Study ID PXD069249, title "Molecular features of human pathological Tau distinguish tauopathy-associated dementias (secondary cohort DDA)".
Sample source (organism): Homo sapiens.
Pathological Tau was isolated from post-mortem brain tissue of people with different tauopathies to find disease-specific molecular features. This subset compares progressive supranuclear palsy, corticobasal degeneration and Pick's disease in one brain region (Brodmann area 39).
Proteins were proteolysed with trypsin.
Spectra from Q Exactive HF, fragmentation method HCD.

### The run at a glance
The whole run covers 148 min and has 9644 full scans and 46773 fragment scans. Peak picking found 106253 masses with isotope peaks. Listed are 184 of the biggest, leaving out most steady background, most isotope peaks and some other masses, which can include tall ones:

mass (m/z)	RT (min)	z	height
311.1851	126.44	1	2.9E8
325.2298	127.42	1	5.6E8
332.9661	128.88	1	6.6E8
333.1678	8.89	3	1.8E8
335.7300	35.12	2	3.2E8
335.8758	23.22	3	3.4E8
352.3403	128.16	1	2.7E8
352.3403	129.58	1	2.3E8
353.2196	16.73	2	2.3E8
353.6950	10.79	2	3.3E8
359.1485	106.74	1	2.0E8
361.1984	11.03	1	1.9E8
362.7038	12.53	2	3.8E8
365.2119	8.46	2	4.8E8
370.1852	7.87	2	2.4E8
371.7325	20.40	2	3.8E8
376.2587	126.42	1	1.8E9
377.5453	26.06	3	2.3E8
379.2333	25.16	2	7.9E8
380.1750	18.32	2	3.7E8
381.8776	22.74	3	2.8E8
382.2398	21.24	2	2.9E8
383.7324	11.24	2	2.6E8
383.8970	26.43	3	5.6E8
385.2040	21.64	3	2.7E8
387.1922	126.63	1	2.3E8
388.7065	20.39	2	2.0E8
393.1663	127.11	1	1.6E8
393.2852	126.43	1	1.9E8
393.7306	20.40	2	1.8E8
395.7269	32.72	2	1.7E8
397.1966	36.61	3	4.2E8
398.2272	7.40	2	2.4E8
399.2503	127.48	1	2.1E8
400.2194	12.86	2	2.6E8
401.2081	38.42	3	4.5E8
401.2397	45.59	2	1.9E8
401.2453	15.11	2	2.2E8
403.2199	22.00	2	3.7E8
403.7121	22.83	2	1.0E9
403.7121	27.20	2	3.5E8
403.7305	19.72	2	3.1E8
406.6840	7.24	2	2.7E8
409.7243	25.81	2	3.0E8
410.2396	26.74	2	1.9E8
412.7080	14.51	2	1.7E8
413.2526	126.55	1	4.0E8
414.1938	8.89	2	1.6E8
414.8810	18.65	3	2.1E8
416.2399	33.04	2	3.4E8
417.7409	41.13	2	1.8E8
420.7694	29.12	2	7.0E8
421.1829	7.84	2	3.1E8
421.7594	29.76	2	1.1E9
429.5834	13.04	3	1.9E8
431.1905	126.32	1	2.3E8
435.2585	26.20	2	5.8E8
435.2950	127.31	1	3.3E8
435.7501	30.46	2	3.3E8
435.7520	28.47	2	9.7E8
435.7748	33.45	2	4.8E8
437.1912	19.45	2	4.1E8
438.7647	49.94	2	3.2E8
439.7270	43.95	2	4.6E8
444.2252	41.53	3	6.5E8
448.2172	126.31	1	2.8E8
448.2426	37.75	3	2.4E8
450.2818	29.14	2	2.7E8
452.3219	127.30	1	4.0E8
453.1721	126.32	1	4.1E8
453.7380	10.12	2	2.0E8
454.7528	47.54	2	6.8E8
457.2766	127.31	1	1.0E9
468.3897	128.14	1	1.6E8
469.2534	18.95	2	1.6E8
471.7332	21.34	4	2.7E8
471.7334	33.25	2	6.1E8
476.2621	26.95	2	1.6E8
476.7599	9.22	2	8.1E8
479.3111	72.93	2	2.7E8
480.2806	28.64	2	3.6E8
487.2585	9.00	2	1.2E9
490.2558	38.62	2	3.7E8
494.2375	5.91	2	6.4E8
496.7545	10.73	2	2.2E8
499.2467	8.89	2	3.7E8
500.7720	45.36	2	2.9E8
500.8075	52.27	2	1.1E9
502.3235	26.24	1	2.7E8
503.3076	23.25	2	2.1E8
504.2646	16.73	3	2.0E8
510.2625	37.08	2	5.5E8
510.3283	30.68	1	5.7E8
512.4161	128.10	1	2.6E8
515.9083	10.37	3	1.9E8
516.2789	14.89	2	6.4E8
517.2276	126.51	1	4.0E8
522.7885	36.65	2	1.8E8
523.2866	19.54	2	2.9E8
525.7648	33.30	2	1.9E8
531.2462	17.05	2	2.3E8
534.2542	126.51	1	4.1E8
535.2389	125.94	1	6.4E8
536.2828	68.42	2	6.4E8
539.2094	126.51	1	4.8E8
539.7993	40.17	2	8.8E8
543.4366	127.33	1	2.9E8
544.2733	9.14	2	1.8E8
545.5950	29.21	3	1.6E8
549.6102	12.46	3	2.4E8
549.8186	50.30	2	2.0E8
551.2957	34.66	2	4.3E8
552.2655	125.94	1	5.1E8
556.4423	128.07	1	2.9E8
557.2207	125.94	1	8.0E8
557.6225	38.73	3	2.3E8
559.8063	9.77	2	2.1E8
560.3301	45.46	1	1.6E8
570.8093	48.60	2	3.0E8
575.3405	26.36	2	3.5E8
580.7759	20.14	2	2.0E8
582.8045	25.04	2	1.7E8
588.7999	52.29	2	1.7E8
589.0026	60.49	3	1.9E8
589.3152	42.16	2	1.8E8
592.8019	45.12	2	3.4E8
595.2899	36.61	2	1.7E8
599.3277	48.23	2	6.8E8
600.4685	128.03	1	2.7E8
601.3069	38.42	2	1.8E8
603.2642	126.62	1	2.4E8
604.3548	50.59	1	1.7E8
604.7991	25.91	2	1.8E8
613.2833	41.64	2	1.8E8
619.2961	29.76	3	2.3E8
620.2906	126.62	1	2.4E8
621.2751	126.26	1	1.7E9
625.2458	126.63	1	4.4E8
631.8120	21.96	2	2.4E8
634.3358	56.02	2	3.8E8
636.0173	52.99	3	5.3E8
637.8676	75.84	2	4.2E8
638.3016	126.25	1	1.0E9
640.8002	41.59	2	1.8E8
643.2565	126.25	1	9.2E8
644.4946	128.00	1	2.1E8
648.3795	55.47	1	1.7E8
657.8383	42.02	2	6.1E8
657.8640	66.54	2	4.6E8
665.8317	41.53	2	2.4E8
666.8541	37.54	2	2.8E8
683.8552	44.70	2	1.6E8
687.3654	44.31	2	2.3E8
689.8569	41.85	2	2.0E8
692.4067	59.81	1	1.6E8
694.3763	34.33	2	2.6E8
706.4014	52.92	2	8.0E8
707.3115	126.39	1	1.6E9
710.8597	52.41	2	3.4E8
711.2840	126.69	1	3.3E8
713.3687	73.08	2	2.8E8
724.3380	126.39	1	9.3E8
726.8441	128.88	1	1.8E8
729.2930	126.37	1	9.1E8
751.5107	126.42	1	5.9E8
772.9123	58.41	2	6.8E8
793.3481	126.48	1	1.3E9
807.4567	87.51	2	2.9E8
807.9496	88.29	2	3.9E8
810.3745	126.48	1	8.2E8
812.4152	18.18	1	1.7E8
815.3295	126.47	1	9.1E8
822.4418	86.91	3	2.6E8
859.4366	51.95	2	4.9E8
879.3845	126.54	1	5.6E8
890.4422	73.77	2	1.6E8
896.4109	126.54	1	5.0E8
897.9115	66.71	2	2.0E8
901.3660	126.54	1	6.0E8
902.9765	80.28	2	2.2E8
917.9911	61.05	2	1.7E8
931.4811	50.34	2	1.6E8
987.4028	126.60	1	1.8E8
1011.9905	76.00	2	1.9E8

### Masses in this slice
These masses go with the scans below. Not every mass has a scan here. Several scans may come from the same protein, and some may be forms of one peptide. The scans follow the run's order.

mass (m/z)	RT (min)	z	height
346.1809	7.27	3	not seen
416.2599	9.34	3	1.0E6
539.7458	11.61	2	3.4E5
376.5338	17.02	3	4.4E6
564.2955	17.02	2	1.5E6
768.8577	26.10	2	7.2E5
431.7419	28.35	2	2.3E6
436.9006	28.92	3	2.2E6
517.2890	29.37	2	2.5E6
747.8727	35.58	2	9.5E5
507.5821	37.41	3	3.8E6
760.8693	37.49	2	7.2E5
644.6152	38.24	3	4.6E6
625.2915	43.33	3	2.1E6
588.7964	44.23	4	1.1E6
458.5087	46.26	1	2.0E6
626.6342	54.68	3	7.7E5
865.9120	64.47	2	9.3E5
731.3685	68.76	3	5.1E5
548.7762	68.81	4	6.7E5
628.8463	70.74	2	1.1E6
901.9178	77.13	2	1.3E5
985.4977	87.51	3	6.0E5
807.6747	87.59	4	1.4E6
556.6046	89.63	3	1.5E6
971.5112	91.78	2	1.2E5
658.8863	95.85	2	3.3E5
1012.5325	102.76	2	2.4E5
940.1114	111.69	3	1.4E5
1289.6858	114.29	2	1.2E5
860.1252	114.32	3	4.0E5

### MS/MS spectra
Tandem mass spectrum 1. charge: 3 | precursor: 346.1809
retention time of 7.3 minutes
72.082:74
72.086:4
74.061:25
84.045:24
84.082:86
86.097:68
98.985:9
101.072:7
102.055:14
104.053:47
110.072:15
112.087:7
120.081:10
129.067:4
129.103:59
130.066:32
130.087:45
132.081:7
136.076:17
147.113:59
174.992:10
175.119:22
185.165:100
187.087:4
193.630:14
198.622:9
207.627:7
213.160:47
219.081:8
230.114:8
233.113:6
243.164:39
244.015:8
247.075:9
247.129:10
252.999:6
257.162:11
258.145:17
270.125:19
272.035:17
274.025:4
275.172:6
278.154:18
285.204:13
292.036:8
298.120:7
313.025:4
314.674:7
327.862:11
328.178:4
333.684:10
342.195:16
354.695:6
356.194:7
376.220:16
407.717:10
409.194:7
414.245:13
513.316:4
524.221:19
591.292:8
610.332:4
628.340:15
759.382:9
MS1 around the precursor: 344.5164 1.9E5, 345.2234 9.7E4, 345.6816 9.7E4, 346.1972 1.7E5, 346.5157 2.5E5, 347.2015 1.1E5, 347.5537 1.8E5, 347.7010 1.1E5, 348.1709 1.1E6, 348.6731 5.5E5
First choice: RKEVDMMK
Probability: 99%
Peak identities: 72.08 [imm. V]; 74.06 [y1++]; 84.05 [imm. E-H2O]; 84.08 [imm. K-NH3]; 102.06 [imm. E]; 104.05 [imm. M]; 112.09 [imm. R-NH3]; 129.10 [y1-H2O+]; 130.09 [y1-NH3+]; 147.11 [y1+]; 198.62 [b3-H2O++]; 207.63 [b3++]; 257.16 [b4++]; 278.15 [y2+]; 285.20 [b2+]; 314.67 [b5++]; 409.19 [y3+]; 414.25 [b3+]; 513.32 [b4+]; 524.22 [y4+]; 610.33 [b5-H2O+]; 628.34 [b5+]; 759.38 [b6+]

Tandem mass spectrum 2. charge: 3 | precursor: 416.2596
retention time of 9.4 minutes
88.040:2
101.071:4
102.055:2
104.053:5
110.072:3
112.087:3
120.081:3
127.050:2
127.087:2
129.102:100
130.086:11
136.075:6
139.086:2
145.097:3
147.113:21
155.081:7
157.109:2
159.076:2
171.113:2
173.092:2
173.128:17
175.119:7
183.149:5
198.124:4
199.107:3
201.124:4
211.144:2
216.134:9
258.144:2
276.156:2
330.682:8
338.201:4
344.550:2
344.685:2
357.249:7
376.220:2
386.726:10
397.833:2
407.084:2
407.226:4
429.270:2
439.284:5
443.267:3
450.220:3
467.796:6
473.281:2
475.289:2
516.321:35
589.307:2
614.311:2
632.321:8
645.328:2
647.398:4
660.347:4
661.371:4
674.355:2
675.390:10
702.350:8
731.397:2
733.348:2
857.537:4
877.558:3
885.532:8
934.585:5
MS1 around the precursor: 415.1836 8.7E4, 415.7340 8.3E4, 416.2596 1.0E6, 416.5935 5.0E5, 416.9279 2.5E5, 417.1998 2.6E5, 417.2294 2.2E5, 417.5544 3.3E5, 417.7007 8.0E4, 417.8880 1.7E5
First choice: SKPGPARPVPLK
Probability: 90%
Peak identities: 112.09 [imm. R-NH3]; 129.10 [y1-H2O+]; 130.09 [y1-NH3+]; 147.11 [y1+]; 198.12 [b2-H2O+]; 199.11 [b2-NH3+]; 216.13 [b2+]; 344.55 [y10+++]; 357.25 [y3+]; 439.28 [y8++]; 467.80 [y9++]; 516.32 [y10++]; 877.56 [y8+]; 934.59 [y9+]

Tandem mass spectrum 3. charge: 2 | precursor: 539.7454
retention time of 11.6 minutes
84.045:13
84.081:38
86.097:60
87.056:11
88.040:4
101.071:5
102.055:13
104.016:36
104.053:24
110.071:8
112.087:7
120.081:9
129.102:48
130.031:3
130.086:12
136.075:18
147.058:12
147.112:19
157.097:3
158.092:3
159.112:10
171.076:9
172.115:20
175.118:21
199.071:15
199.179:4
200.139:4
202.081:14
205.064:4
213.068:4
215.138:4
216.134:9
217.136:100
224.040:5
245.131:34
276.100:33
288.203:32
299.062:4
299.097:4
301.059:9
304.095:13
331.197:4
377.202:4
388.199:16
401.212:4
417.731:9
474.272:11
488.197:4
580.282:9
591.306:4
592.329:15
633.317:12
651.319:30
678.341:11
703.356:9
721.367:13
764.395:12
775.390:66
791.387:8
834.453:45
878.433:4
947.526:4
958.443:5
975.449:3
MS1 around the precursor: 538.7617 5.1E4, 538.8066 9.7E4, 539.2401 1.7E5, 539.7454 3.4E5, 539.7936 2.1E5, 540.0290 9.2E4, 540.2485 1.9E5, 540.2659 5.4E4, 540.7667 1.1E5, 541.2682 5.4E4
First choice: C[+71.0371]EPSSTDLR
Probability: 99%
Peak identities: 84.05 [imm. E-H2O]; 86.10 [imm. L/I]; 88.04 [imm. D]; 102.06 [imm. E]; 112.09 [imm. R-NH3]; 147.06 [a1+]; 158.09 [y1-NH3+]; 175.12 [y1+]; 276.10 [a2+]; 288.20 [y2+]; 304.10 [b2+]; 388.20 [y7++]; 488.20 [internal PSSTD]; 591.31 [y5+]; 678.34 [y6+]; 775.39 [y7+]
Likely co-fragmented peptide: MILESKTEK [z=2] - 147.11 [y1+]; 245.13 [b2+]; 377.20 [y3+]; 592.33 [y5+]; 721.37 [y6+]; 834.45 [y7+]

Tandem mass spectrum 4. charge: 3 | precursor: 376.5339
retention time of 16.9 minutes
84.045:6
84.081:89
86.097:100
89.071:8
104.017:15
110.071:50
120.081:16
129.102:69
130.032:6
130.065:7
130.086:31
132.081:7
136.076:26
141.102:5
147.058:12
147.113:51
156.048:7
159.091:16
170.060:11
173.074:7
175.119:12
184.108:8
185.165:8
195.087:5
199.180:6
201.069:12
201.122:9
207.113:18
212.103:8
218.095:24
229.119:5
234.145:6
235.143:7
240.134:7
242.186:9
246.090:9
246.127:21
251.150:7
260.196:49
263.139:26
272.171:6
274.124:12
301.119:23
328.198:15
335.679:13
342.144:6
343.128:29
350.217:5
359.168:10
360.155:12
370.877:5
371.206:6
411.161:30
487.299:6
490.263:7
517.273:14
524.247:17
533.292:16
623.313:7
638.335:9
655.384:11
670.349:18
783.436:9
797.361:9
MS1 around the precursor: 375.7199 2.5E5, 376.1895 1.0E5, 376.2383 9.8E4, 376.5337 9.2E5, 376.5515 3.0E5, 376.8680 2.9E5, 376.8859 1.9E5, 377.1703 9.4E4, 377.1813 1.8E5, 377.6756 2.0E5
First choice: AC[+71.0371]VIHGTDLK
Probability: 99%
Peak identities: 84.08 [imm. K-NH3]; 86.10 [imm. L/I]; 110.07 [imm. H]; 129.10 [y1-H2O+]; 130.09 [y1-NH3+]; 147.11 [y1+]; 218.10 [a2+]; 242.19 [y2-H2O+]; 246.09 [b2+]; 260.20 [y2+]; 335.68 [y6++]; 350.22 [internal VIH]; 411.16 [internal HGTD]; 533.29 [y5+]; 670.35 [y6+]; 783.44 [y7+]

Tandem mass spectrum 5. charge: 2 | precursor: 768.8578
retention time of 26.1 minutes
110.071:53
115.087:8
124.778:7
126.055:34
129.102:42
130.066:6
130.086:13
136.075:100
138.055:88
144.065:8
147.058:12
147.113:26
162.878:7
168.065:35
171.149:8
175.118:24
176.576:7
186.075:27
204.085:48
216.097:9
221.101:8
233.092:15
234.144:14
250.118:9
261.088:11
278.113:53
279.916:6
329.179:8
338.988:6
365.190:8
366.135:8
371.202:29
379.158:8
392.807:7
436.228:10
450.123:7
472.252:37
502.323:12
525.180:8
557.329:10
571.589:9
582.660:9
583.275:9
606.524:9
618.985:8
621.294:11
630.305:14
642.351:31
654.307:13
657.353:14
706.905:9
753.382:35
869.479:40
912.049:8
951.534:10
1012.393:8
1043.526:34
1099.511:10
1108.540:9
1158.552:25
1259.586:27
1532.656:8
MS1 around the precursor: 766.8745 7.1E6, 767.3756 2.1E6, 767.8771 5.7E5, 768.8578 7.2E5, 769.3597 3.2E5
First choice: YNTDC[+71.0371]VQGLTHSK
Probability: 99%
Peak identities: 110.07 [imm. H]; 129.10 [y1-H2O+]; 130.09 [y1-NH3+]; 136.08 [imm. Y]; 147.11 [y1+]; 216.10 [internal NT]; 234.14 [y2+]; 250.12 [a2+]; 261.09 [b2-NH3+]; 278.11 [b2+]; 371.20 [y3+]; 379.16 [b3+]; 472.25 [y4+]; 621.29 [y11-H2O++]; 630.31 [y11++]; 642.35 [y6+]; 753.38 [y7-NH3+]; 869.48 [y8+]; 1043.53 [y9+]; 1158.55 [y10+]; 1259.59 [y11+]

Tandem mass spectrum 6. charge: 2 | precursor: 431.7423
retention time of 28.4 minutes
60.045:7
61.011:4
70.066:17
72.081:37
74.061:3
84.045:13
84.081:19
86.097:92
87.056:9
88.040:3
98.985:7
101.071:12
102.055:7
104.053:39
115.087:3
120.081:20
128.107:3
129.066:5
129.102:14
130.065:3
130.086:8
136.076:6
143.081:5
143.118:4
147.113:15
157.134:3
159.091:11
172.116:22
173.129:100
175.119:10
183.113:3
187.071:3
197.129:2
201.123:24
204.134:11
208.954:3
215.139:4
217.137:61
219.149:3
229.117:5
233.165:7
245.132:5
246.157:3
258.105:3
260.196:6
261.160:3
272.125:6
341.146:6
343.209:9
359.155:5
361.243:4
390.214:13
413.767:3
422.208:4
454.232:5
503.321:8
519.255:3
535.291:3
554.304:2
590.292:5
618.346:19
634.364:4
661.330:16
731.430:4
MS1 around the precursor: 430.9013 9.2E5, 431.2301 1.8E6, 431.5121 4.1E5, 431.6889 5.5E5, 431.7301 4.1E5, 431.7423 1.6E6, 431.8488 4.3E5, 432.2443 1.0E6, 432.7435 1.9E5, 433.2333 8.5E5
First choice: LDVLC[+71.0371]TK
Probability: 90%
Peak identities: 72.08 [imm. V]; 74.06 [imm. T]; 84.08 [imm. K-NH3]; 86.10 [imm. L/I]; 88.04 [imm. D]; 129.10 [y1-H2O+]; 130.09 [y1-NH3+]; 147.11 [y1+]; 201.12 [a2+]; 229.12 [b2+]; 422.21 [y3+]; 535.29 [y4+]; 634.36 [y5+]

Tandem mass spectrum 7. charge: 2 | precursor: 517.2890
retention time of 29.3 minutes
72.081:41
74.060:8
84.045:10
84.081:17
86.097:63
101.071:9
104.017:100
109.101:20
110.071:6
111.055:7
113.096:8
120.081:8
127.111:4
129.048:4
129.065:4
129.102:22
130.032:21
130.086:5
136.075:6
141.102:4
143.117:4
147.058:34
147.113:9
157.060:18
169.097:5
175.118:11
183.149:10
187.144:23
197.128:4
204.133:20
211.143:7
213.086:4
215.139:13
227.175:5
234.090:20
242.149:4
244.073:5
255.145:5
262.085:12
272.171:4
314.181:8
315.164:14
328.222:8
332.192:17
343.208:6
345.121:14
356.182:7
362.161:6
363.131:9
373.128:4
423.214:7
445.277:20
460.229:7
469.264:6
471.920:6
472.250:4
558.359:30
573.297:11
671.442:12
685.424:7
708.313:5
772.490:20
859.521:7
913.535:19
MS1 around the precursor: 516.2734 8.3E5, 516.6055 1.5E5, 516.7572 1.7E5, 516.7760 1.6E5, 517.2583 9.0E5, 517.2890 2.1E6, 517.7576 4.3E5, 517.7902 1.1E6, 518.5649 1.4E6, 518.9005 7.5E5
First choice: C[+71.0371]STILLQGK
Probability: 99%
Peak identities: 74.06 [imm. T]; 84.05 [imm. Q-NH3]; 84.08 [imm. K-NH3]; 86.10 [imm. L/I]; 101.07 [imm. Q]; 129.10 [y1-H2O+]; 130.09 [y1-NH3+]; 147.06 [a1+]; 147.11 [y1+]; 204.13 [y2+]; 234.09 [a2+]; 244.07 [b2-H2O+]; 262.09 [b2+]; 314.18 [y3-H2O+]; 315.16 [y3-NH3+]; 328.22 [internal TIL]; 332.19 [y3+]; 345.12 [b3-H2O+]; 363.13 [b3+]; 445.28 [y4+]; 558.36 [y5+]; 671.44 [y6+]; 772.49 [y7+]; 859.52 [y8+]

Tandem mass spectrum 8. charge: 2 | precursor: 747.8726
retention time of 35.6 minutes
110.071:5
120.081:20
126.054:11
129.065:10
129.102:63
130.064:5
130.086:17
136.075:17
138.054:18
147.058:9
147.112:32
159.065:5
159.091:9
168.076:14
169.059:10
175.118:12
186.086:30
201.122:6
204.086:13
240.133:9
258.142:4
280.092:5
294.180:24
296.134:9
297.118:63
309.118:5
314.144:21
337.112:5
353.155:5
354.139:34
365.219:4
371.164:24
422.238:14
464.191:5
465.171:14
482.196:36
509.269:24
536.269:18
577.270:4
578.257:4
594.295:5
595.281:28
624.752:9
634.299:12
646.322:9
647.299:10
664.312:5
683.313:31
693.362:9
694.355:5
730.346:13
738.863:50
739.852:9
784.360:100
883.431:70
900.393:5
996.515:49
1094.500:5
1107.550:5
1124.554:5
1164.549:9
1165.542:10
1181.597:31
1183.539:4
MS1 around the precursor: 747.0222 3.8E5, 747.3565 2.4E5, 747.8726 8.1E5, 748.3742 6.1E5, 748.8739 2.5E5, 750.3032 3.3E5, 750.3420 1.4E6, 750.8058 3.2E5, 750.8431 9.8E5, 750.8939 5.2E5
First choice: QGQGQLVTC[+71.0371]SGAFK
Probability: 99%
Peak identities: 120.08 [imm. F]; 129.07 [internal GA]; 129.10 [y1-H2O+]; 130.09 [y1-NH3+]; 147.11 [y1+]; 168.08 [b2-H2O+]; 169.06 [b2-NH3+]; 186.09 [b2+]; 201.12 [internal VT]; 294.18 [y2+]; 296.13 [b3-H2O+]; 297.12 [b3-NH3+]; 314.14 [b3+]; 353.16 [b4-H2O+]; 354.14 [b4-NH3+]; 365.22 [y3+]; 371.16 [b4+]; 422.24 [y4+]; 482.20 [b5-NH3+]; 509.27 [y5+]; 594.30 [b6-H2O+]; 595.28 [b6-NH3+]; 646.32 [y12-H2O++]; 683.31 [y6+]; 693.36 [b7-H2O+]; 694.36 [b7-NH3+]; 738.86 [precursor-H2O++]; 784.36 [y7+]; 883.43 [y8+]; 996.52 [y9+]; 1107.55 [y10-NH3+]; 1181.60 [y11+]; 1183.54 [b12-H2O+]

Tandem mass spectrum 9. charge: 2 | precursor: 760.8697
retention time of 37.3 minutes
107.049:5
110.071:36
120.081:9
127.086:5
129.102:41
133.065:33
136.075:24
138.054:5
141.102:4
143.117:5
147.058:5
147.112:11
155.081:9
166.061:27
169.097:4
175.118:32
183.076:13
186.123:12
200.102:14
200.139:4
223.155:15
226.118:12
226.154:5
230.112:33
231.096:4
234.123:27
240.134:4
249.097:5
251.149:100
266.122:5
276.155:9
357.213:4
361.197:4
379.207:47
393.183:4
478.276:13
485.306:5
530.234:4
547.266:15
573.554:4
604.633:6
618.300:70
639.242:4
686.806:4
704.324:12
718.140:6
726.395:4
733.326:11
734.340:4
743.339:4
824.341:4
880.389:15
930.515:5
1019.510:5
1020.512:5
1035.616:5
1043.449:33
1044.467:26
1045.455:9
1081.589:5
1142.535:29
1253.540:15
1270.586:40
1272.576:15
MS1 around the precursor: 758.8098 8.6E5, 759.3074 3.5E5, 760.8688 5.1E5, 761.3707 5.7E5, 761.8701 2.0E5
First choice: LHQVYFDAPTC[+71.0371]R
Probability: 99%
Peak identities: 110.07 [imm. H]; 120.08 [imm. F]; 136.08 [imm. Y]; 141.10 [internal AP-CO]; 169.10 [internal AP]; 175.12 [y1+]; 223.16 [a2+]; 251.15 [b2+]; 266.12 [internal HQ]; 361.20 [b3-H2O+]; 379.21 [b3+]; 478.28 [b4+]; 530.23 [y4-NH3+]; 547.27 [y4+]; 618.30 [y5+]; 704.32 [y11++]; 733.33 [y6+]; 880.39 [y7+]; 1043.45 [y8+]; 1142.54 [y9+]; 1270.59 [y10+]

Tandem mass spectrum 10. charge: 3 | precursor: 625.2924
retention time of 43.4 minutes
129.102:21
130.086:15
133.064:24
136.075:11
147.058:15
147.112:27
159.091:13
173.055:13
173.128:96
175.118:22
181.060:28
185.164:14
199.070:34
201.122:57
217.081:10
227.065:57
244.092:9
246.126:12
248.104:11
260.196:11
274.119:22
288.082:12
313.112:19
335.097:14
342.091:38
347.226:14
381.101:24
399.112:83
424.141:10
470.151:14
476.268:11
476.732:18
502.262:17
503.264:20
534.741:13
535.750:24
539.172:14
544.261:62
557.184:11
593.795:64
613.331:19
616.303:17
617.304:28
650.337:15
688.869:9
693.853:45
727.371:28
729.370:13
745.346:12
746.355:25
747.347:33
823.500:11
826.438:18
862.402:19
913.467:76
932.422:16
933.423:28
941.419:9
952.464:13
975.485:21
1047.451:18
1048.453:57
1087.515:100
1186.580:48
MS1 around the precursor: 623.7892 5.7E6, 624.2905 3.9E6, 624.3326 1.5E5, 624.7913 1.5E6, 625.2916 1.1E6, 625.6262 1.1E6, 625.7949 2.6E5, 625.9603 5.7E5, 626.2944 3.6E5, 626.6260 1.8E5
First choice: EDDGASIVC[+71.0371]SVNHESLK
Probability: 99%
Peak identities: 129.10 [y1-H2O+]; 130.09 [y1-NH3+]; 147.11 [y1+]; 173.06 [internal DG]; 173.13 [internal SI-CO]; 201.12 [internal SI]; 217.08 [a2+]; 227.07 [b2-H2O+]; 244.09 [internal DGA]; 246.13 [internal VC[+71.0371]-CO]; 260.20 [y2+]; 274.12 [internal VC[+71.0371]]; 288.08 [internal DDG]; 342.09 [b3-H2O+]; 347.23 [y3+]; 399.11 [b4-H2O+]; 470.15 [b5-H2O+]; 476.27 [y4+]; 535.75 [y9-NH3++]; 544.26 [y9++]; 557.18 [b6-H2O+]; 593.80 [y10++]; 613.33 [y5+]; 650.34 [y11++]; 693.85 [y12++]; 727.37 [y6+]; 729.37 [y13++]; 826.44 [y7+]; 913.47 [y8+]; 1087.52 [y9+]; 1186.58 [y10+]

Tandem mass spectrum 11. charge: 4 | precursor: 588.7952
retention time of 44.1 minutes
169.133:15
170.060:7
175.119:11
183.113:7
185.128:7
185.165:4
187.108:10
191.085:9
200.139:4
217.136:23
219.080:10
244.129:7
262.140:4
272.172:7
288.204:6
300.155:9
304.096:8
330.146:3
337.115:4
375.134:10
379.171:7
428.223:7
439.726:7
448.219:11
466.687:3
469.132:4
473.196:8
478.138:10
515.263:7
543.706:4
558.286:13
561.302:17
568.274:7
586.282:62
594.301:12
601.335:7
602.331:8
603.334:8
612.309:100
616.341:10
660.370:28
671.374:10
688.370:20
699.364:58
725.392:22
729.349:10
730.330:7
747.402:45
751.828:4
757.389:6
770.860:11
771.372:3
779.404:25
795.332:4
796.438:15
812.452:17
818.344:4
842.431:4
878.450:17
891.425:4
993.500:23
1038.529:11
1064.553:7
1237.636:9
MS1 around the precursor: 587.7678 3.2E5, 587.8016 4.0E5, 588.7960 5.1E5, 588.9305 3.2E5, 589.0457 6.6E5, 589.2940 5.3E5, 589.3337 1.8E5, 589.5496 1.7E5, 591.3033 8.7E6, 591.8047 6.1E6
First choice: KDDGGIIIC[+71.0371]EAQNQALPSGHSK
Probability: 99%
Peak identities: 185.13 [internal AL]; 244.13 [b2+]; 304.10 [internal C[+71.0371]E]; 375.13 [internal C[+71.0371]EA]; 379.17 [internal PSGH]; 428.22 [y4+]; 473.20 [b5+]; 515.26 [y5+]; 558.29 [a6+]; 568.27 [b6-H2O+]; 586.28 [b6+]; 594.30 [y6-H2O+]; 612.31 [y6+]; 671.37 [a7+]; 699.36 [b7+]; 725.39 [y7+]; 770.86 [y14++]; 779.40 [y8-NH3+]; 796.44 [y8+]; 812.45 [b8+]; 1038.53 [y10+]; 1237.64 [y12+]

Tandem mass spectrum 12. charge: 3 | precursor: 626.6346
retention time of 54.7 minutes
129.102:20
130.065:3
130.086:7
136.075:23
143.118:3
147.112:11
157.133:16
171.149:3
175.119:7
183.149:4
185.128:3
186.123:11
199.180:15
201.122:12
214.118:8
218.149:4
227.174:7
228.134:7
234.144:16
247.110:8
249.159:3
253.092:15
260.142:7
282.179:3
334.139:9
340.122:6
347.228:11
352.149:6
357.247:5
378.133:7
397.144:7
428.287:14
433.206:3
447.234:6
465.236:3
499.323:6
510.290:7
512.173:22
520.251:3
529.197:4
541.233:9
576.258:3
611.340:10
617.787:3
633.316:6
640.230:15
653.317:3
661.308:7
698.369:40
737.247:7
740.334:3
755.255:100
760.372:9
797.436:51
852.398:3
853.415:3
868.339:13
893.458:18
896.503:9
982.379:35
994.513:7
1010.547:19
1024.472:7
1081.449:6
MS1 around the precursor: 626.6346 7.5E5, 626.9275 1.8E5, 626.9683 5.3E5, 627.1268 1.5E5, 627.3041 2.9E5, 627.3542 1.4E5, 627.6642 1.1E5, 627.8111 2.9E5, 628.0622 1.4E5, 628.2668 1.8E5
First choice: HDSGDQDINVVSTYISK
Probability: 99%
Peak identities: 129.10 [y1-H2O+]; 130.09 [y1-NH3+]; 136.08 [imm. Y]; 147.11 [y1+]; 186.12 [internal NV-CO]; 201.12 [internal IS]; 214.12 [internal NV]; 228.13 [internal IN]; 234.14 [y2+]; 253.09 [b2+]; 334.14 [internal STY-H2O]; 340.12 [b3+]; 347.23 [y3+]; 352.15 [internal STY]; 378.13 [b7++]; 397.14 [b4+]; 465.24 [internal STYI]; 510.29 [y4+]; 512.17 [b5+]; 541.23 [b10++]; 611.34 [y5+]; 640.23 [b6+]; 698.37 [y6+]; 737.25 [b7-H2O+]; 755.26 [b7+]; 797.44 [y7+]; 868.34 [b8+]; 896.50 [y8+]; 982.38 [b9+]; 1010.55 [y9+]; 1081.45 [b10+]

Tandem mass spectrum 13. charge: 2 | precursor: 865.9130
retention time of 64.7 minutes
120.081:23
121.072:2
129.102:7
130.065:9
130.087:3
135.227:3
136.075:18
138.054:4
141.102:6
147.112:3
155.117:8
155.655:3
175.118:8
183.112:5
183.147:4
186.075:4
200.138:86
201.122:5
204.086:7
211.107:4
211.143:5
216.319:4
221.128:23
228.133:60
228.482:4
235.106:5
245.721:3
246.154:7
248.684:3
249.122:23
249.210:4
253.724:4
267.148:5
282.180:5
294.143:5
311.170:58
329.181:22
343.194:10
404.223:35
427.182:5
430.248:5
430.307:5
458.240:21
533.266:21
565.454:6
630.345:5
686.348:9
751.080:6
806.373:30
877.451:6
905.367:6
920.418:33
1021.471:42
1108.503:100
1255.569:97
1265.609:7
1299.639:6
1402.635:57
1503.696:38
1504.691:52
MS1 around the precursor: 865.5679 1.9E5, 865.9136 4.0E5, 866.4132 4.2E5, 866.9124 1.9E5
First choice: NITFFSTNC[+71.0371]VEGTAR
Probability: 99%
Peak identities: 120.08 [imm. F]; 175.12 [y1+]; 200.14 [a2+]; 211.11 [b2-NH3+]; 221.13 [internal TF-CO]; 228.13 [b2+]; 235.11 [internal FS]; 246.15 [y2+]; 249.12 [internal TF]; 311.17 [b3-H2O+]; 329.18 [b3+]; 404.22 [y4+]; 458.24 [b4-H2O+]; 533.27 [y5+]; 806.37 [y7+]; 920.42 [y8+]; 1021.47 [y9+]; 1108.50 [y10+]; 1255.57 [y11+]; 1402.64 [y12+]; 1503.70 [y13+]; 1504.69 [y13+ isotope]

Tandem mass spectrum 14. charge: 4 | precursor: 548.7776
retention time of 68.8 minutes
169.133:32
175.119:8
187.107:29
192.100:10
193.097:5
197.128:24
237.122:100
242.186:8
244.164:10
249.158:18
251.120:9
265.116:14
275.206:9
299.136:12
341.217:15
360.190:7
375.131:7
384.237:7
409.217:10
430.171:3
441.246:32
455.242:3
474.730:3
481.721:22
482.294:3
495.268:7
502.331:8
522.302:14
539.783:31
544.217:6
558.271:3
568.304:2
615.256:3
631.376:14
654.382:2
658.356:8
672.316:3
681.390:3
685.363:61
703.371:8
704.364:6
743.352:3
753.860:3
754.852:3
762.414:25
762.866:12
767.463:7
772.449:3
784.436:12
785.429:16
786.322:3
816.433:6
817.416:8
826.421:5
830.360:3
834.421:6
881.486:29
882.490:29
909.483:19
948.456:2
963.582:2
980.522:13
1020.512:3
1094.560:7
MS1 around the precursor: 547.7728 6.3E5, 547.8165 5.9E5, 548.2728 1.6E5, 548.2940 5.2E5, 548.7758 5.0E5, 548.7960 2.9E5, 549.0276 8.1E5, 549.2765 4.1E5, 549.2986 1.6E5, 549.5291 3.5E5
First choice: TYYLKPSNMNAFMENLKK
Probability: 99%
Peak identities: 237.12 [a2+]; 265.12 [b2+]; 275.21 [y2+]; 299.14 [internal PSN]; 375.13 [internal MEN]; 430.17 [internal PSNM]; 455.24 [y7++]; 502.33 [y4+]; 544.22 [internal PSNMN]; 615.26 [internal PSNMNA]; 631.38 [y5+]; 753.86 [y13-NH3++]; 762.41 [y6+]; 817.42 [y14-H2O++]; 826.42 [y14++]; 909.48 [y7+]; 980.52 [y8+]; 1094.56 [y9+]

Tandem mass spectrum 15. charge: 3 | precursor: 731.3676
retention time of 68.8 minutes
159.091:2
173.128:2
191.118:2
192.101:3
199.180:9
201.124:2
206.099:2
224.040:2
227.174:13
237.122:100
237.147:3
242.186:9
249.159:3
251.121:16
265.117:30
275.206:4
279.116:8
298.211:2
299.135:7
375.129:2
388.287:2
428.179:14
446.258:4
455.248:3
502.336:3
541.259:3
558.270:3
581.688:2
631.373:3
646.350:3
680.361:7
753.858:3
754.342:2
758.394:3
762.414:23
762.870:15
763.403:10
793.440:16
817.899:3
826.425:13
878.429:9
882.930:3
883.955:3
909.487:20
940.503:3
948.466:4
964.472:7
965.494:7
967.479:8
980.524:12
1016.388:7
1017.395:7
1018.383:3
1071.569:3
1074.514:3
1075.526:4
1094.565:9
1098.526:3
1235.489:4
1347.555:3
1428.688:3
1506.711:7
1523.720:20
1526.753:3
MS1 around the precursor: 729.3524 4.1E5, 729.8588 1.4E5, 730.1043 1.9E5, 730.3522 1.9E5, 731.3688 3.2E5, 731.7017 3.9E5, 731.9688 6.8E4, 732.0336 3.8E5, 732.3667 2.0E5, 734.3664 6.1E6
Same neutral mass as scan 14, in a different charge state and at about the same time. The peaks in common include that scan's y4+, y5+, y6+, y7+, y7++, y8+, y9+ and y14++.
First choice: TYYLKPSNMNAFMENLKK
Probability: 99%
Peak identities: 237.12 [a2+]; 242.19 [internal LK]; 251.12 [internal FM-CO]; 265.12 [b2+]; 275.21 [y2+]; 279.12 [internal FM]; 299.14 [internal PSN]; 375.13 [internal MEN]; 388.29 [y3+]; 428.18 [b3+]; 455.25 [y7++]; 502.34 [y4+]; 541.26 [b4+]; 631.37 [y5+]; 753.86 [y13-NH3++]; 762.41 [y6+]; 817.90 [y14-NH3++]; 826.43 [y14++]; 909.49 [y7+]; 967.48 [b8+]; 980.52 [y8+]; 1094.57 [y9+]; 1098.53 [b9+]; 1506.71 [y13-NH3+]; 1523.72 [y13+]

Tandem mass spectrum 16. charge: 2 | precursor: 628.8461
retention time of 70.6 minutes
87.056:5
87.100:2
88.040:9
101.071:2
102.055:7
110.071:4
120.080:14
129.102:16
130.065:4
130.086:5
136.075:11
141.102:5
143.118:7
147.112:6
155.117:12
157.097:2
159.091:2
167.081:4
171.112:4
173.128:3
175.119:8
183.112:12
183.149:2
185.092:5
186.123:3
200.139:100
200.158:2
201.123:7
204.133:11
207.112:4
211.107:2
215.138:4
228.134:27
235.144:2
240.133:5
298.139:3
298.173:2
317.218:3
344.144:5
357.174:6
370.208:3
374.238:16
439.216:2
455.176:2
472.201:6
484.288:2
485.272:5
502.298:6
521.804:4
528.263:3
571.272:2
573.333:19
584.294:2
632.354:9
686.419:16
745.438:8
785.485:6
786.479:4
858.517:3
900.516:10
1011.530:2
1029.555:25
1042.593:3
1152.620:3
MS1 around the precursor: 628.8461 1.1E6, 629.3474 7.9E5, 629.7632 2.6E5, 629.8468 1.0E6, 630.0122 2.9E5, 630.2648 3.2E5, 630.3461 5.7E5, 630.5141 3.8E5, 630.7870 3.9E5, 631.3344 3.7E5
First choice: NIEDVIAQGIGK
Probability: 99%
Peak identities: 87.06 [a1+]; 88.04 [imm. D]; 101.07 [imm. Q]; 102.06 [imm. E]; 129.10 [y1-H2O+]; 130.09 [y1-NH3+]; 143.12 [internal GI-CO]; 147.11 [y1+]; 171.11 [internal GI]; 186.12 [y2-H2O+]; 200.14 [a2+]; 204.13 [y2+]; 211.11 [b2-NH3+]; 228.13 [b2+]; 317.22 [y3+]; 344.14 [internal EDV]; 357.17 [b3+]; 370.21 [internal IAQG]; 374.24 [y4+]; 455.18 [b4-NH3+]; 472.20 [b4+]; 485.27 [y5-NH3+]; 502.30 [y5+]; 571.27 [b5+]; 573.33 [y6+]; 686.42 [y7+]; 785.49 [y8+]; 900.52 [y9+]; 1029.56 [y10+]

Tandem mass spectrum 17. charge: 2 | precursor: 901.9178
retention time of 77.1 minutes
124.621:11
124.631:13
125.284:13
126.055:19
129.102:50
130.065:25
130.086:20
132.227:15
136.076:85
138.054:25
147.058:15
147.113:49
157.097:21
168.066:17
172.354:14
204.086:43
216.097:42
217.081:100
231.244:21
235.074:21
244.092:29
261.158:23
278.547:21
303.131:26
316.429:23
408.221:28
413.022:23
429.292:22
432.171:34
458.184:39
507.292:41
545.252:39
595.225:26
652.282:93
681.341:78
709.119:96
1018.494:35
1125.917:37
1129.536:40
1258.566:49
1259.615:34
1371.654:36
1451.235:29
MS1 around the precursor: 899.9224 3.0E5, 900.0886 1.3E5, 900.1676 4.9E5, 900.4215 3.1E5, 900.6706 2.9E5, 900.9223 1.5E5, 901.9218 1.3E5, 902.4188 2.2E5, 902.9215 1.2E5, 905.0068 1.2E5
First choice: TDSQLEDLGYC[+71.0371]VFNK
Probability: 99%
Peak identities: 129.10 [y1-H2O+]; 130.09 [y1-NH3+]; 136.08 [imm. Y]; 147.11 [y1+]; 216.10 [internal SQ]; 217.08 [b2+]; 261.16 [y2+]; 408.22 [y3+]; 432.17 [b4+]; 507.29 [y4+]; 545.25 [b5+]; 681.34 [y5+]; 1129.54 [y9+]; 1258.57 [y10+]; 1371.65 [y11+]

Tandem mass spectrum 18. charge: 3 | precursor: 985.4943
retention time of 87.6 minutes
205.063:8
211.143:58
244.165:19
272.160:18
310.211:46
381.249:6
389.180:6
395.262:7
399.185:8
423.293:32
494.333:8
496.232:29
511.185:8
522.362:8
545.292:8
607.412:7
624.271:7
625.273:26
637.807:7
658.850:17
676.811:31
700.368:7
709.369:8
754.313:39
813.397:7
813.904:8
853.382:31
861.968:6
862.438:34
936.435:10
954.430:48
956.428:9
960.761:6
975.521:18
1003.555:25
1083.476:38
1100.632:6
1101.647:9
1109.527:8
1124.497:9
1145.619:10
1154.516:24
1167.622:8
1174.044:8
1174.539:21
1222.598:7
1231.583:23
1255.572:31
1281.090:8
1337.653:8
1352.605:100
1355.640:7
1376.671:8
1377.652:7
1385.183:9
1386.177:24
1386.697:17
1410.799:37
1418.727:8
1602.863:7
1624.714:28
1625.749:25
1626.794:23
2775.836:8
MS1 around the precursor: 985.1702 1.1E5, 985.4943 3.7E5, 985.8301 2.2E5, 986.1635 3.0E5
First choice: AIPLVLVSGNHDIGNTPTAETVEEFC[+71.0371]R via the M+1 peak
Probability: 98%
Peak identities: 211.14 [internal IP]; 310.21 [internal PLV]; 395.26 [b4+]; 399.19 [internal PTAE]; 423.29 [internal IPLV]; 494.33 [b5+]; 496.23 [y3+]; 522.36 [internal PLVLV]; 607.41 [b6+]; 625.27 [y4+]; 676.81 [y11++]; 754.31 [y5+]; 853.38 [y6+]; 936.44 [y7-H2O+]; 954.43 [y7+]; 1083.48 [y8+]; 1101.65 [b11+]; 1124.50 [y20++]; 1154.52 [y9+]; 1174.04 [y21++]; 1174.54 [y21++ isotope]; 1255.57 [y10+]; 1352.61 [y11+]; 1376.67 [y25-NH3++]; 1385.18 [y25++]; 1624.71 [y14+]

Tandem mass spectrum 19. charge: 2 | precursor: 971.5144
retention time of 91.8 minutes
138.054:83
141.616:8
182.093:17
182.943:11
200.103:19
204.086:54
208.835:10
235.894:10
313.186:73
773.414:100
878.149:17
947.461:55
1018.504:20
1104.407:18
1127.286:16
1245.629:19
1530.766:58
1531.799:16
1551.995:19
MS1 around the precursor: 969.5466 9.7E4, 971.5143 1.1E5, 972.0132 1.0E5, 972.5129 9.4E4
First choice: QAIVGDINIAC[+71.0371]PGMLDLK
Probability: 90%
Peak identities: 182.09 [b2-H2O+]; 200.10 [b2+]; 313.19 [b3+]; 773.41 [y7+]; 947.46 [y8+]; 1018.50 [y9+]; 1245.63 [y11+]; 1530.77 [y14+]

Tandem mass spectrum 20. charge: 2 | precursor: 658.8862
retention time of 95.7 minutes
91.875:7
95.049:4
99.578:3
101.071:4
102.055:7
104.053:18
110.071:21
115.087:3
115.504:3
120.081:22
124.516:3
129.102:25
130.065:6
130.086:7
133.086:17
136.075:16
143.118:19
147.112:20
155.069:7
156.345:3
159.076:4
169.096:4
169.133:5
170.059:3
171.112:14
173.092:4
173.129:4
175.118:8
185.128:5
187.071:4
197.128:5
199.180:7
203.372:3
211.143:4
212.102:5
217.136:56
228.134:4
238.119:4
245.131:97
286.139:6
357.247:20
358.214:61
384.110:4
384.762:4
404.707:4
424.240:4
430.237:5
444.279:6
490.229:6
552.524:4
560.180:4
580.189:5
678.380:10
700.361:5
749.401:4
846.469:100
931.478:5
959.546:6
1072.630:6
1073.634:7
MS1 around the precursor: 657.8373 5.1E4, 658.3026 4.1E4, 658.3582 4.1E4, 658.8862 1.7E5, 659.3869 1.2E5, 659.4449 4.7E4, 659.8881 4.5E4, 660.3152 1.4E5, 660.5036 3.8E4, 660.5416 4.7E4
First choice: MLLIPASFSPLK
Probability: 99%
Peak identities: 104.05 [imm. M]; 120.08 [imm. F]; 129.10 [y1-H2O+]; 130.09 [y1-NH3+]; 147.11 [y1+]; 159.08 [internal AS]; 169.10 [internal PA]; 211.14 [internal IP]; 217.14 [a2+]; 245.13 [b2+]; 357.25 [y3+]; 358.21 [b3+]; 444.28 [y4+]; 490.23 [internal PASFS]; 678.38 [y6+]; 846.47 [y8+]; 959.55 [y9+]; 1072.63 [y10+]; 1073.63 [y10+ isotope]

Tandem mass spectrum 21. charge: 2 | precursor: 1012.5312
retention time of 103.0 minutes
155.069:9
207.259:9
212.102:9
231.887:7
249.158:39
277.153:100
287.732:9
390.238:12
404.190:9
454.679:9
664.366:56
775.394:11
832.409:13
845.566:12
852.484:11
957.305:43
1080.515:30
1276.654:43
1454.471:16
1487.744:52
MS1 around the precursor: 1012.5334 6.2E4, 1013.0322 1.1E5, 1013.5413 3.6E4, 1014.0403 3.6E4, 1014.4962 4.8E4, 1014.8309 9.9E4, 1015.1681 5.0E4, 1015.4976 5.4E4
First choice: YLIFPNPVC[+71.0371]LEPGISYK
Probability: 90%
Peak identities: 212.10 [internal PN]; 249.16 [a2+]; 277.15 [b2+]; 390.24 [b3+]; 664.37 [y6+]; 775.39 [y7-H2O+]; 1276.65 [y11+]; 1487.74 [y13+]

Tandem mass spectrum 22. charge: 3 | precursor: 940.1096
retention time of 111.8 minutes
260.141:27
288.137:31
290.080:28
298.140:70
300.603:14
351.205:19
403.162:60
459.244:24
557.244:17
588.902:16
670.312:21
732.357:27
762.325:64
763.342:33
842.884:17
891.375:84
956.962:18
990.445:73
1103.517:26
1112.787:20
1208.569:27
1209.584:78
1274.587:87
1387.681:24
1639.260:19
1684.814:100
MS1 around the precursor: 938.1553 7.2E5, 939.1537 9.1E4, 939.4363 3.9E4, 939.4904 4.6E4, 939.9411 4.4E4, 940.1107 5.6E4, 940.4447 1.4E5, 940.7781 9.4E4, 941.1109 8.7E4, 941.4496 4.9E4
First choice: IC[+71.0371]DPGLTSFEPEALGNLVEGMDFHR
Probability: 99%
Peak identities: 260.14 [a2+]; 288.14 [b2+]; 290.08 [internal C[+71.0371]D]; 298.14 [internal PEA]; 403.16 [b3+]; 459.24 [y3+]; 557.24 [b5+]; 670.31 [b6+]; 762.33 [y6+]; 891.38 [y7+]; 990.45 [y8+]; 1103.52 [y9+]; 1208.57 [y22++]; 1274.59 [y11+]; 1387.68 [y12+]; 1684.81 [y15+]

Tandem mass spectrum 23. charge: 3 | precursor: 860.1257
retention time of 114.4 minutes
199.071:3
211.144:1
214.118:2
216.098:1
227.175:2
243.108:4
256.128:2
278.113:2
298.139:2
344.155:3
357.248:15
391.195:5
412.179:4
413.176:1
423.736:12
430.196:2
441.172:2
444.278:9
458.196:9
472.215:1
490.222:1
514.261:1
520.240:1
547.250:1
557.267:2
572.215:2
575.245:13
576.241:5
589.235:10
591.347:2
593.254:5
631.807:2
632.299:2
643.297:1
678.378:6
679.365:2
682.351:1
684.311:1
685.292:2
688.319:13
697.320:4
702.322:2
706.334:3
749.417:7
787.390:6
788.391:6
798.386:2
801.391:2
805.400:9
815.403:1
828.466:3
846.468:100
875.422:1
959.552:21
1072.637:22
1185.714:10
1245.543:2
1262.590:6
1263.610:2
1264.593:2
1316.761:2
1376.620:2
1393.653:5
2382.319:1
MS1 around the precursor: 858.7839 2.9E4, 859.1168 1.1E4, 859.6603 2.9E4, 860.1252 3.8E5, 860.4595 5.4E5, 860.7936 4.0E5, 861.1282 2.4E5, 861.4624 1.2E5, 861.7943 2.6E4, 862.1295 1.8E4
Relative to scan 20, the neutral mass is about 1261.60 Da heavier. The peaks in common include that scan's y3+, y4+, y6+, y8+, y9+ and y10+.
First choice: ESVNYLVSQQNMLLIPASFSPLK
Probability: 99%
Peak identities: 199.07 [b2-H2O+]; 211.14 [internal IP]; 214.12 [internal VN]; 216.10 [internal SQ]; 227.18 [internal LL]; 243.11 [internal QN]; 256.13 [internal PAS]; 278.11 [internal NY]; 298.14 [b3-H2O+]; 344.16 [internal SQQ]; 357.25 [y3+]; 391.20 [internal NYL]; 412.18 [b4-H2O+]; 423.74 [y8++]; 430.20 [b4+]; 444.28 [y4+]; 458.20 [internal SQQN]; 575.25 [b5-H2O+]; 591.35 [y5+]; 593.25 [b5+]; 678.38 [y6+]; 688.32 [b6-H2O+]; 706.33 [b6+]; 749.42 [y7+]; 787.39 [b7-H2O+]; 788.39 [b7-H2O+ isotope]; 805.40 [b7+]; 828.47 [y8-H2O+]; 846.47 [y8+]; 959.55 [y9+]; 1072.64 [y10+]; 1185.71 [y11+]; 1262.59 [b11+]; 1316.76 [y12+]; 1376.62 [b12-NH3+]

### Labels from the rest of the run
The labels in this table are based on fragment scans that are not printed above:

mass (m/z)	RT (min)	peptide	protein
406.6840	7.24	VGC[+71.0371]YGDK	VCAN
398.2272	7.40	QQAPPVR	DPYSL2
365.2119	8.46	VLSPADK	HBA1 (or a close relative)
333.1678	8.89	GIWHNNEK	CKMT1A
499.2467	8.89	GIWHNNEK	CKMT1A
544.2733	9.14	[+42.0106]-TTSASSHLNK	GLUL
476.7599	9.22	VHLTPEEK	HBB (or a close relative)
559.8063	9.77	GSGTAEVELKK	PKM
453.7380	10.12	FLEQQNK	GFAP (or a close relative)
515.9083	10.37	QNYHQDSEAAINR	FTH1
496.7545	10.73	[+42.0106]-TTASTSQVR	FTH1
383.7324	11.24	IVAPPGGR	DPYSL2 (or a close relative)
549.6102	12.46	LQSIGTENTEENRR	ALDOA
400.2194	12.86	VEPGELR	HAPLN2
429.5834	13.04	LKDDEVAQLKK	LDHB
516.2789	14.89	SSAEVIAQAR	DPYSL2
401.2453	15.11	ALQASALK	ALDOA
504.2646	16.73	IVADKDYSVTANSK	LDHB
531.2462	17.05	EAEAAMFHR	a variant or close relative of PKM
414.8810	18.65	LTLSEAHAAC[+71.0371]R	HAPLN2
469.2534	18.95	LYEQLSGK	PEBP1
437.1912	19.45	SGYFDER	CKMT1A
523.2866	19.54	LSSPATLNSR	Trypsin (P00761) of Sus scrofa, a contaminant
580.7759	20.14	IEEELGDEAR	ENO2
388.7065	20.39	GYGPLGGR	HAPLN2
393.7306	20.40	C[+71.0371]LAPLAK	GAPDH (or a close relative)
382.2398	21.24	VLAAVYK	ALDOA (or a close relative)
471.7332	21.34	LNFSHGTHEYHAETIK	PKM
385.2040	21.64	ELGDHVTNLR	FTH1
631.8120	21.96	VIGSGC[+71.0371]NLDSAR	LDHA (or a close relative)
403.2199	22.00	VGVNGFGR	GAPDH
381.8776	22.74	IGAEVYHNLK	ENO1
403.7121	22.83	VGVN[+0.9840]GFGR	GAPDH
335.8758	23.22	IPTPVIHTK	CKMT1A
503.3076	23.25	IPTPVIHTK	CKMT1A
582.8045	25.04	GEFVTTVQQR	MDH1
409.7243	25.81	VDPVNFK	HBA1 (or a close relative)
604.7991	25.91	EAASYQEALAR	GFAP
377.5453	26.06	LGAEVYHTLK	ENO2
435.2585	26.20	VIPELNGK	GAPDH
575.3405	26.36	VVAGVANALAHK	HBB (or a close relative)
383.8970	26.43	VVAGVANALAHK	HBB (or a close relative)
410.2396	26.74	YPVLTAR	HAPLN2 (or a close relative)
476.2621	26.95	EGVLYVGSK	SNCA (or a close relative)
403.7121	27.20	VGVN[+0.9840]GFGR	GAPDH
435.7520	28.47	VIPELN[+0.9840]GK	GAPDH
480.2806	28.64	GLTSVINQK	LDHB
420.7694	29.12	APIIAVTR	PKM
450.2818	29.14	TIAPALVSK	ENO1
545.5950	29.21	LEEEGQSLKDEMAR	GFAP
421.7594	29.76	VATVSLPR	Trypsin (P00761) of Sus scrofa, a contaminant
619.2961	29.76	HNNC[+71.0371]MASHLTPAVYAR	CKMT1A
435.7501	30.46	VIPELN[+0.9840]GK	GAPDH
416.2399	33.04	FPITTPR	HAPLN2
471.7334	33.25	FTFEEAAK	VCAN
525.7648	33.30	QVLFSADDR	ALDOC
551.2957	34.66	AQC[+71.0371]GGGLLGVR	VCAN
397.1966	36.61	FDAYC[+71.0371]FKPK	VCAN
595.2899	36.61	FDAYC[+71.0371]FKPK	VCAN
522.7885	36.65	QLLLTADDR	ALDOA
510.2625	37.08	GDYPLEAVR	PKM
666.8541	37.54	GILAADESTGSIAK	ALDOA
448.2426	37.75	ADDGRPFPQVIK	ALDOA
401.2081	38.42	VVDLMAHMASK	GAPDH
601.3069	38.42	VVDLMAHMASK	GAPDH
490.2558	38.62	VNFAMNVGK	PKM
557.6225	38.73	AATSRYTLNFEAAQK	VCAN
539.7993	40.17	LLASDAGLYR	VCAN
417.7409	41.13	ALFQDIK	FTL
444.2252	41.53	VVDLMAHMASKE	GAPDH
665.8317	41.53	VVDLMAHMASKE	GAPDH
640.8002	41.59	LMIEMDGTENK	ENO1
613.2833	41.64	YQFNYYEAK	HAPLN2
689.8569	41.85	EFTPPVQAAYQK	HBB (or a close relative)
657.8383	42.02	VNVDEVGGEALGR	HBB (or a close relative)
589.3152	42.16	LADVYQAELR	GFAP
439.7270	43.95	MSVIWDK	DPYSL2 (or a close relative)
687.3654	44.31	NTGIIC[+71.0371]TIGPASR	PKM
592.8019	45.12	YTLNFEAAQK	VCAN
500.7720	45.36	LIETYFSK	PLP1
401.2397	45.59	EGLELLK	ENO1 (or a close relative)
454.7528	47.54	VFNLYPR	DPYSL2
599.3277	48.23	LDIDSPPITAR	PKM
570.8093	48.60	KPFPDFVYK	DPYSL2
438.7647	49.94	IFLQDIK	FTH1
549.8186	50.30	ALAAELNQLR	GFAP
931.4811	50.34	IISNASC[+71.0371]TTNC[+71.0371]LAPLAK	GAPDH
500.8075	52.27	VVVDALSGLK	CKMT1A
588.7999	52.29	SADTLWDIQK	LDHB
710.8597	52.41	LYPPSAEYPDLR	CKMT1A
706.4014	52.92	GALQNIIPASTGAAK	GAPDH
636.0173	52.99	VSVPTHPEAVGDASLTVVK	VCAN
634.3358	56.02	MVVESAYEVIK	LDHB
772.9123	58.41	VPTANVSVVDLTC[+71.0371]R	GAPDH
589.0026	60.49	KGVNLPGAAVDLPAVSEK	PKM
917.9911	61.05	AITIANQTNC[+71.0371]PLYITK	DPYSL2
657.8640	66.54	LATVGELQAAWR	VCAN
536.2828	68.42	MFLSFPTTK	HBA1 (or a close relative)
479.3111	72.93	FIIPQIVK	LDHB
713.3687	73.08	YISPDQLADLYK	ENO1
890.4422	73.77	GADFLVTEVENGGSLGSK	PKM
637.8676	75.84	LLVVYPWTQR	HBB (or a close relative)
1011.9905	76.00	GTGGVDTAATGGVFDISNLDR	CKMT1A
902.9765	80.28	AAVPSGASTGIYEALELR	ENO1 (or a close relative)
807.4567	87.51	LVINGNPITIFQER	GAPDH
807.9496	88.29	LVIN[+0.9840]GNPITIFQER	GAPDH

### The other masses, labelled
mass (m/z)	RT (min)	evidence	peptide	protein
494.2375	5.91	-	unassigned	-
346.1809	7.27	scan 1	RKEVDMMK	DDAH1
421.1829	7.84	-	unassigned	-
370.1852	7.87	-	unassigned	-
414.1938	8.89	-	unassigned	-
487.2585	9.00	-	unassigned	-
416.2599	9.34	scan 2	SKPGPARPVPLK	ME3
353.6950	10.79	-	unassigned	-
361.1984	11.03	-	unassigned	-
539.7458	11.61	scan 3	C[+71.0371]EPSSTDLR	SGIP1
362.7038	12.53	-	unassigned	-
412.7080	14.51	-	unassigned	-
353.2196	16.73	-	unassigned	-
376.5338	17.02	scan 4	AC[+71.0371]VIHGTDLK	ATP1A3
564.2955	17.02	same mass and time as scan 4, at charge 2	AC[+71.0371]VIHGTDLK	ATP1A3
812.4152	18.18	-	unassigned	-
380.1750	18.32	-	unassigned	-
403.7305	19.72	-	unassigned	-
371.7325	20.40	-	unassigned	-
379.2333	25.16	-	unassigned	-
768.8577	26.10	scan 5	YNTDC[+71.0371]VQGLTHSK	ATP1A3
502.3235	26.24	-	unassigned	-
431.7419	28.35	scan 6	LDVLC[+71.0371]TK	NT5E
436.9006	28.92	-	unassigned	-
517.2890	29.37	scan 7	C[+71.0371]STILLQGK	ATP1A3
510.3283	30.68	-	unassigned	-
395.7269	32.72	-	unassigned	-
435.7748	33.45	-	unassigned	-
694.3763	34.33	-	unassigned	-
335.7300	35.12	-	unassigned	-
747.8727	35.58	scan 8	QGQGQLVTC[+71.0371]SGAFK	DDB1
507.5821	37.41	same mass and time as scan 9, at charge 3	LHQVYFDAPTC[+71.0371]R	SYP
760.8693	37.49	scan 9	LHQVYFDAPTC[+71.0371]R	SYP
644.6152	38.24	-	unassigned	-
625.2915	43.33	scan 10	EDDGASIVC[+71.0371]SVNHESLK	CADM3
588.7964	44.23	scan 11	KDDGGIIIC[+71.0371]EAQNQALPSGHSK	CADM4
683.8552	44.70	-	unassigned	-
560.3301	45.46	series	probably an ethoxylated polymer, in a series 44.026 Da apart in neutral mass	-
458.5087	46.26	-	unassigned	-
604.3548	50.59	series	probably an ethoxylated polymer, in a series 44.026 Da apart in neutral mass	-
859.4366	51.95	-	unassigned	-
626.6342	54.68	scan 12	HDSGDQDINVVSTYISK	NT5E
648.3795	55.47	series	probably an ethoxylated polymer, in a series 44.026 Da apart in neutral mass	-
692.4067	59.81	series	probably an ethoxylated polymer, in a series 44.026 Da apart in neutral mass	-
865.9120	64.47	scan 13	NITFFSTNC[+71.0371]VEGTAR	ATP1A3
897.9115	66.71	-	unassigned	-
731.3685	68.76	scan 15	TYYLKPSNMNAFMENLKK	NIPSNAP3B
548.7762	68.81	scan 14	TYYLKPSNMNAFMENLKK	NIPSNAP3B
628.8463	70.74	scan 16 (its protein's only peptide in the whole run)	NIEDVIAQGIGK	RPLP2 (rests on one peptide)
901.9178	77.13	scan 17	TDSQLEDLGYC[+71.0371]VFNK	MAP2
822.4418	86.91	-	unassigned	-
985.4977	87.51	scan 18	AIPLVLVSGNHDIGNTPTAETVEEFC[+71.0371]R via the M+1 peak	CPPED1
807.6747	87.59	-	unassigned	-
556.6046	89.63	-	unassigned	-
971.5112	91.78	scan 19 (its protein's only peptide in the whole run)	QAIVGDINIAC[+71.0371]PGMLDLK	ACBD7 (rests on one peptide)
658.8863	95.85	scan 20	MLLIPASFSPLK	NIPSNAP3B
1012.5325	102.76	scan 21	YLIFPNPVC[+71.0371]LEPGISYK	LAMB2
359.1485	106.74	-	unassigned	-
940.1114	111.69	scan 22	IC[+71.0371]DPGLTSFEPEALGNLVEGMDFHR	CAMK2B
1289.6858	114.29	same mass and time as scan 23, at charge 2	ESVNYLVSQQNMLLIPASFSPLK	NIPSNAP3B
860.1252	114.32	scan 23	ESVNYLVSQQNMLLIPASFSPLK	NIPSNAP3B
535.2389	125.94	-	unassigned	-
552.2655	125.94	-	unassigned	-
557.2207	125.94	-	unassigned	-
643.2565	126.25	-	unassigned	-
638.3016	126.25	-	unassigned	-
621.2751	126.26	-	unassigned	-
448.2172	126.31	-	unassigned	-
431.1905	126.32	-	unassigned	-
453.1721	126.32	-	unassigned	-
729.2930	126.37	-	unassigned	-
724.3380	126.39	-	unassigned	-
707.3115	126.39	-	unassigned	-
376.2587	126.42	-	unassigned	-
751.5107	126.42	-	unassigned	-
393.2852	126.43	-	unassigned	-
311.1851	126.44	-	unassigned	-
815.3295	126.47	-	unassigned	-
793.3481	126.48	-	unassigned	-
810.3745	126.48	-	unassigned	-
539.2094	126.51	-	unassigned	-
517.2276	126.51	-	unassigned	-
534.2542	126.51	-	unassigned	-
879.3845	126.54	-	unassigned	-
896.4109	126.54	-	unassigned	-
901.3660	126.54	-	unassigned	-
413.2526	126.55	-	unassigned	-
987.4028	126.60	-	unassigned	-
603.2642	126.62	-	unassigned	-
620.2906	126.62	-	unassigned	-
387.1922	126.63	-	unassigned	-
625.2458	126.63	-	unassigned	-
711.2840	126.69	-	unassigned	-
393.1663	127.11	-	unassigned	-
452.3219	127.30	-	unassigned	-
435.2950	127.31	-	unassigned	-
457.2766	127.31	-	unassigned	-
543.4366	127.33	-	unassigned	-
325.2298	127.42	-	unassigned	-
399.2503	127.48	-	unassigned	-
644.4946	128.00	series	probably an ethoxylated polymer, in a series 44.026 Da apart in neutral mass	-
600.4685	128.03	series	probably an ethoxylated polymer, in a series 44.026 Da apart in neutral mass	-
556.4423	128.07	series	probably an ethoxylated polymer, in a series 44.026 Da apart in neutral mass	-
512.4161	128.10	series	probably an ethoxylated polymer, in a series 44.026 Da apart in neutral mass	-
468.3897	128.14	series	probably an ethoxylated polymer, in a series 44.026 Da apart in neutral mass	-
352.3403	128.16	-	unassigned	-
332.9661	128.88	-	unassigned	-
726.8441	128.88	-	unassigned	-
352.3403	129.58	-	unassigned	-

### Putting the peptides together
- Scans 4, 5, 7 and 13: 4 peptides of Sodium/potassium-transporting ATPase subunit alpha-3 (ATP1A3, P13637). These scans cover residues 45-57, 231-245, 508-516 and 652-661 of its 1013 residues.
- Scans 6 and 12: 2 peptides of 5'-nucleotidase (NT5E, P21589). These scans cover residues 472-478 and 518-534 of its 574 residues.
- Scans 14, 15, 20 and 23: 3 peptides of Protein NipSnap homolog 3B (NIPSNAP3B, Q9BS92). These scans cover residues 41-58 and 225-247 of its 247 residues.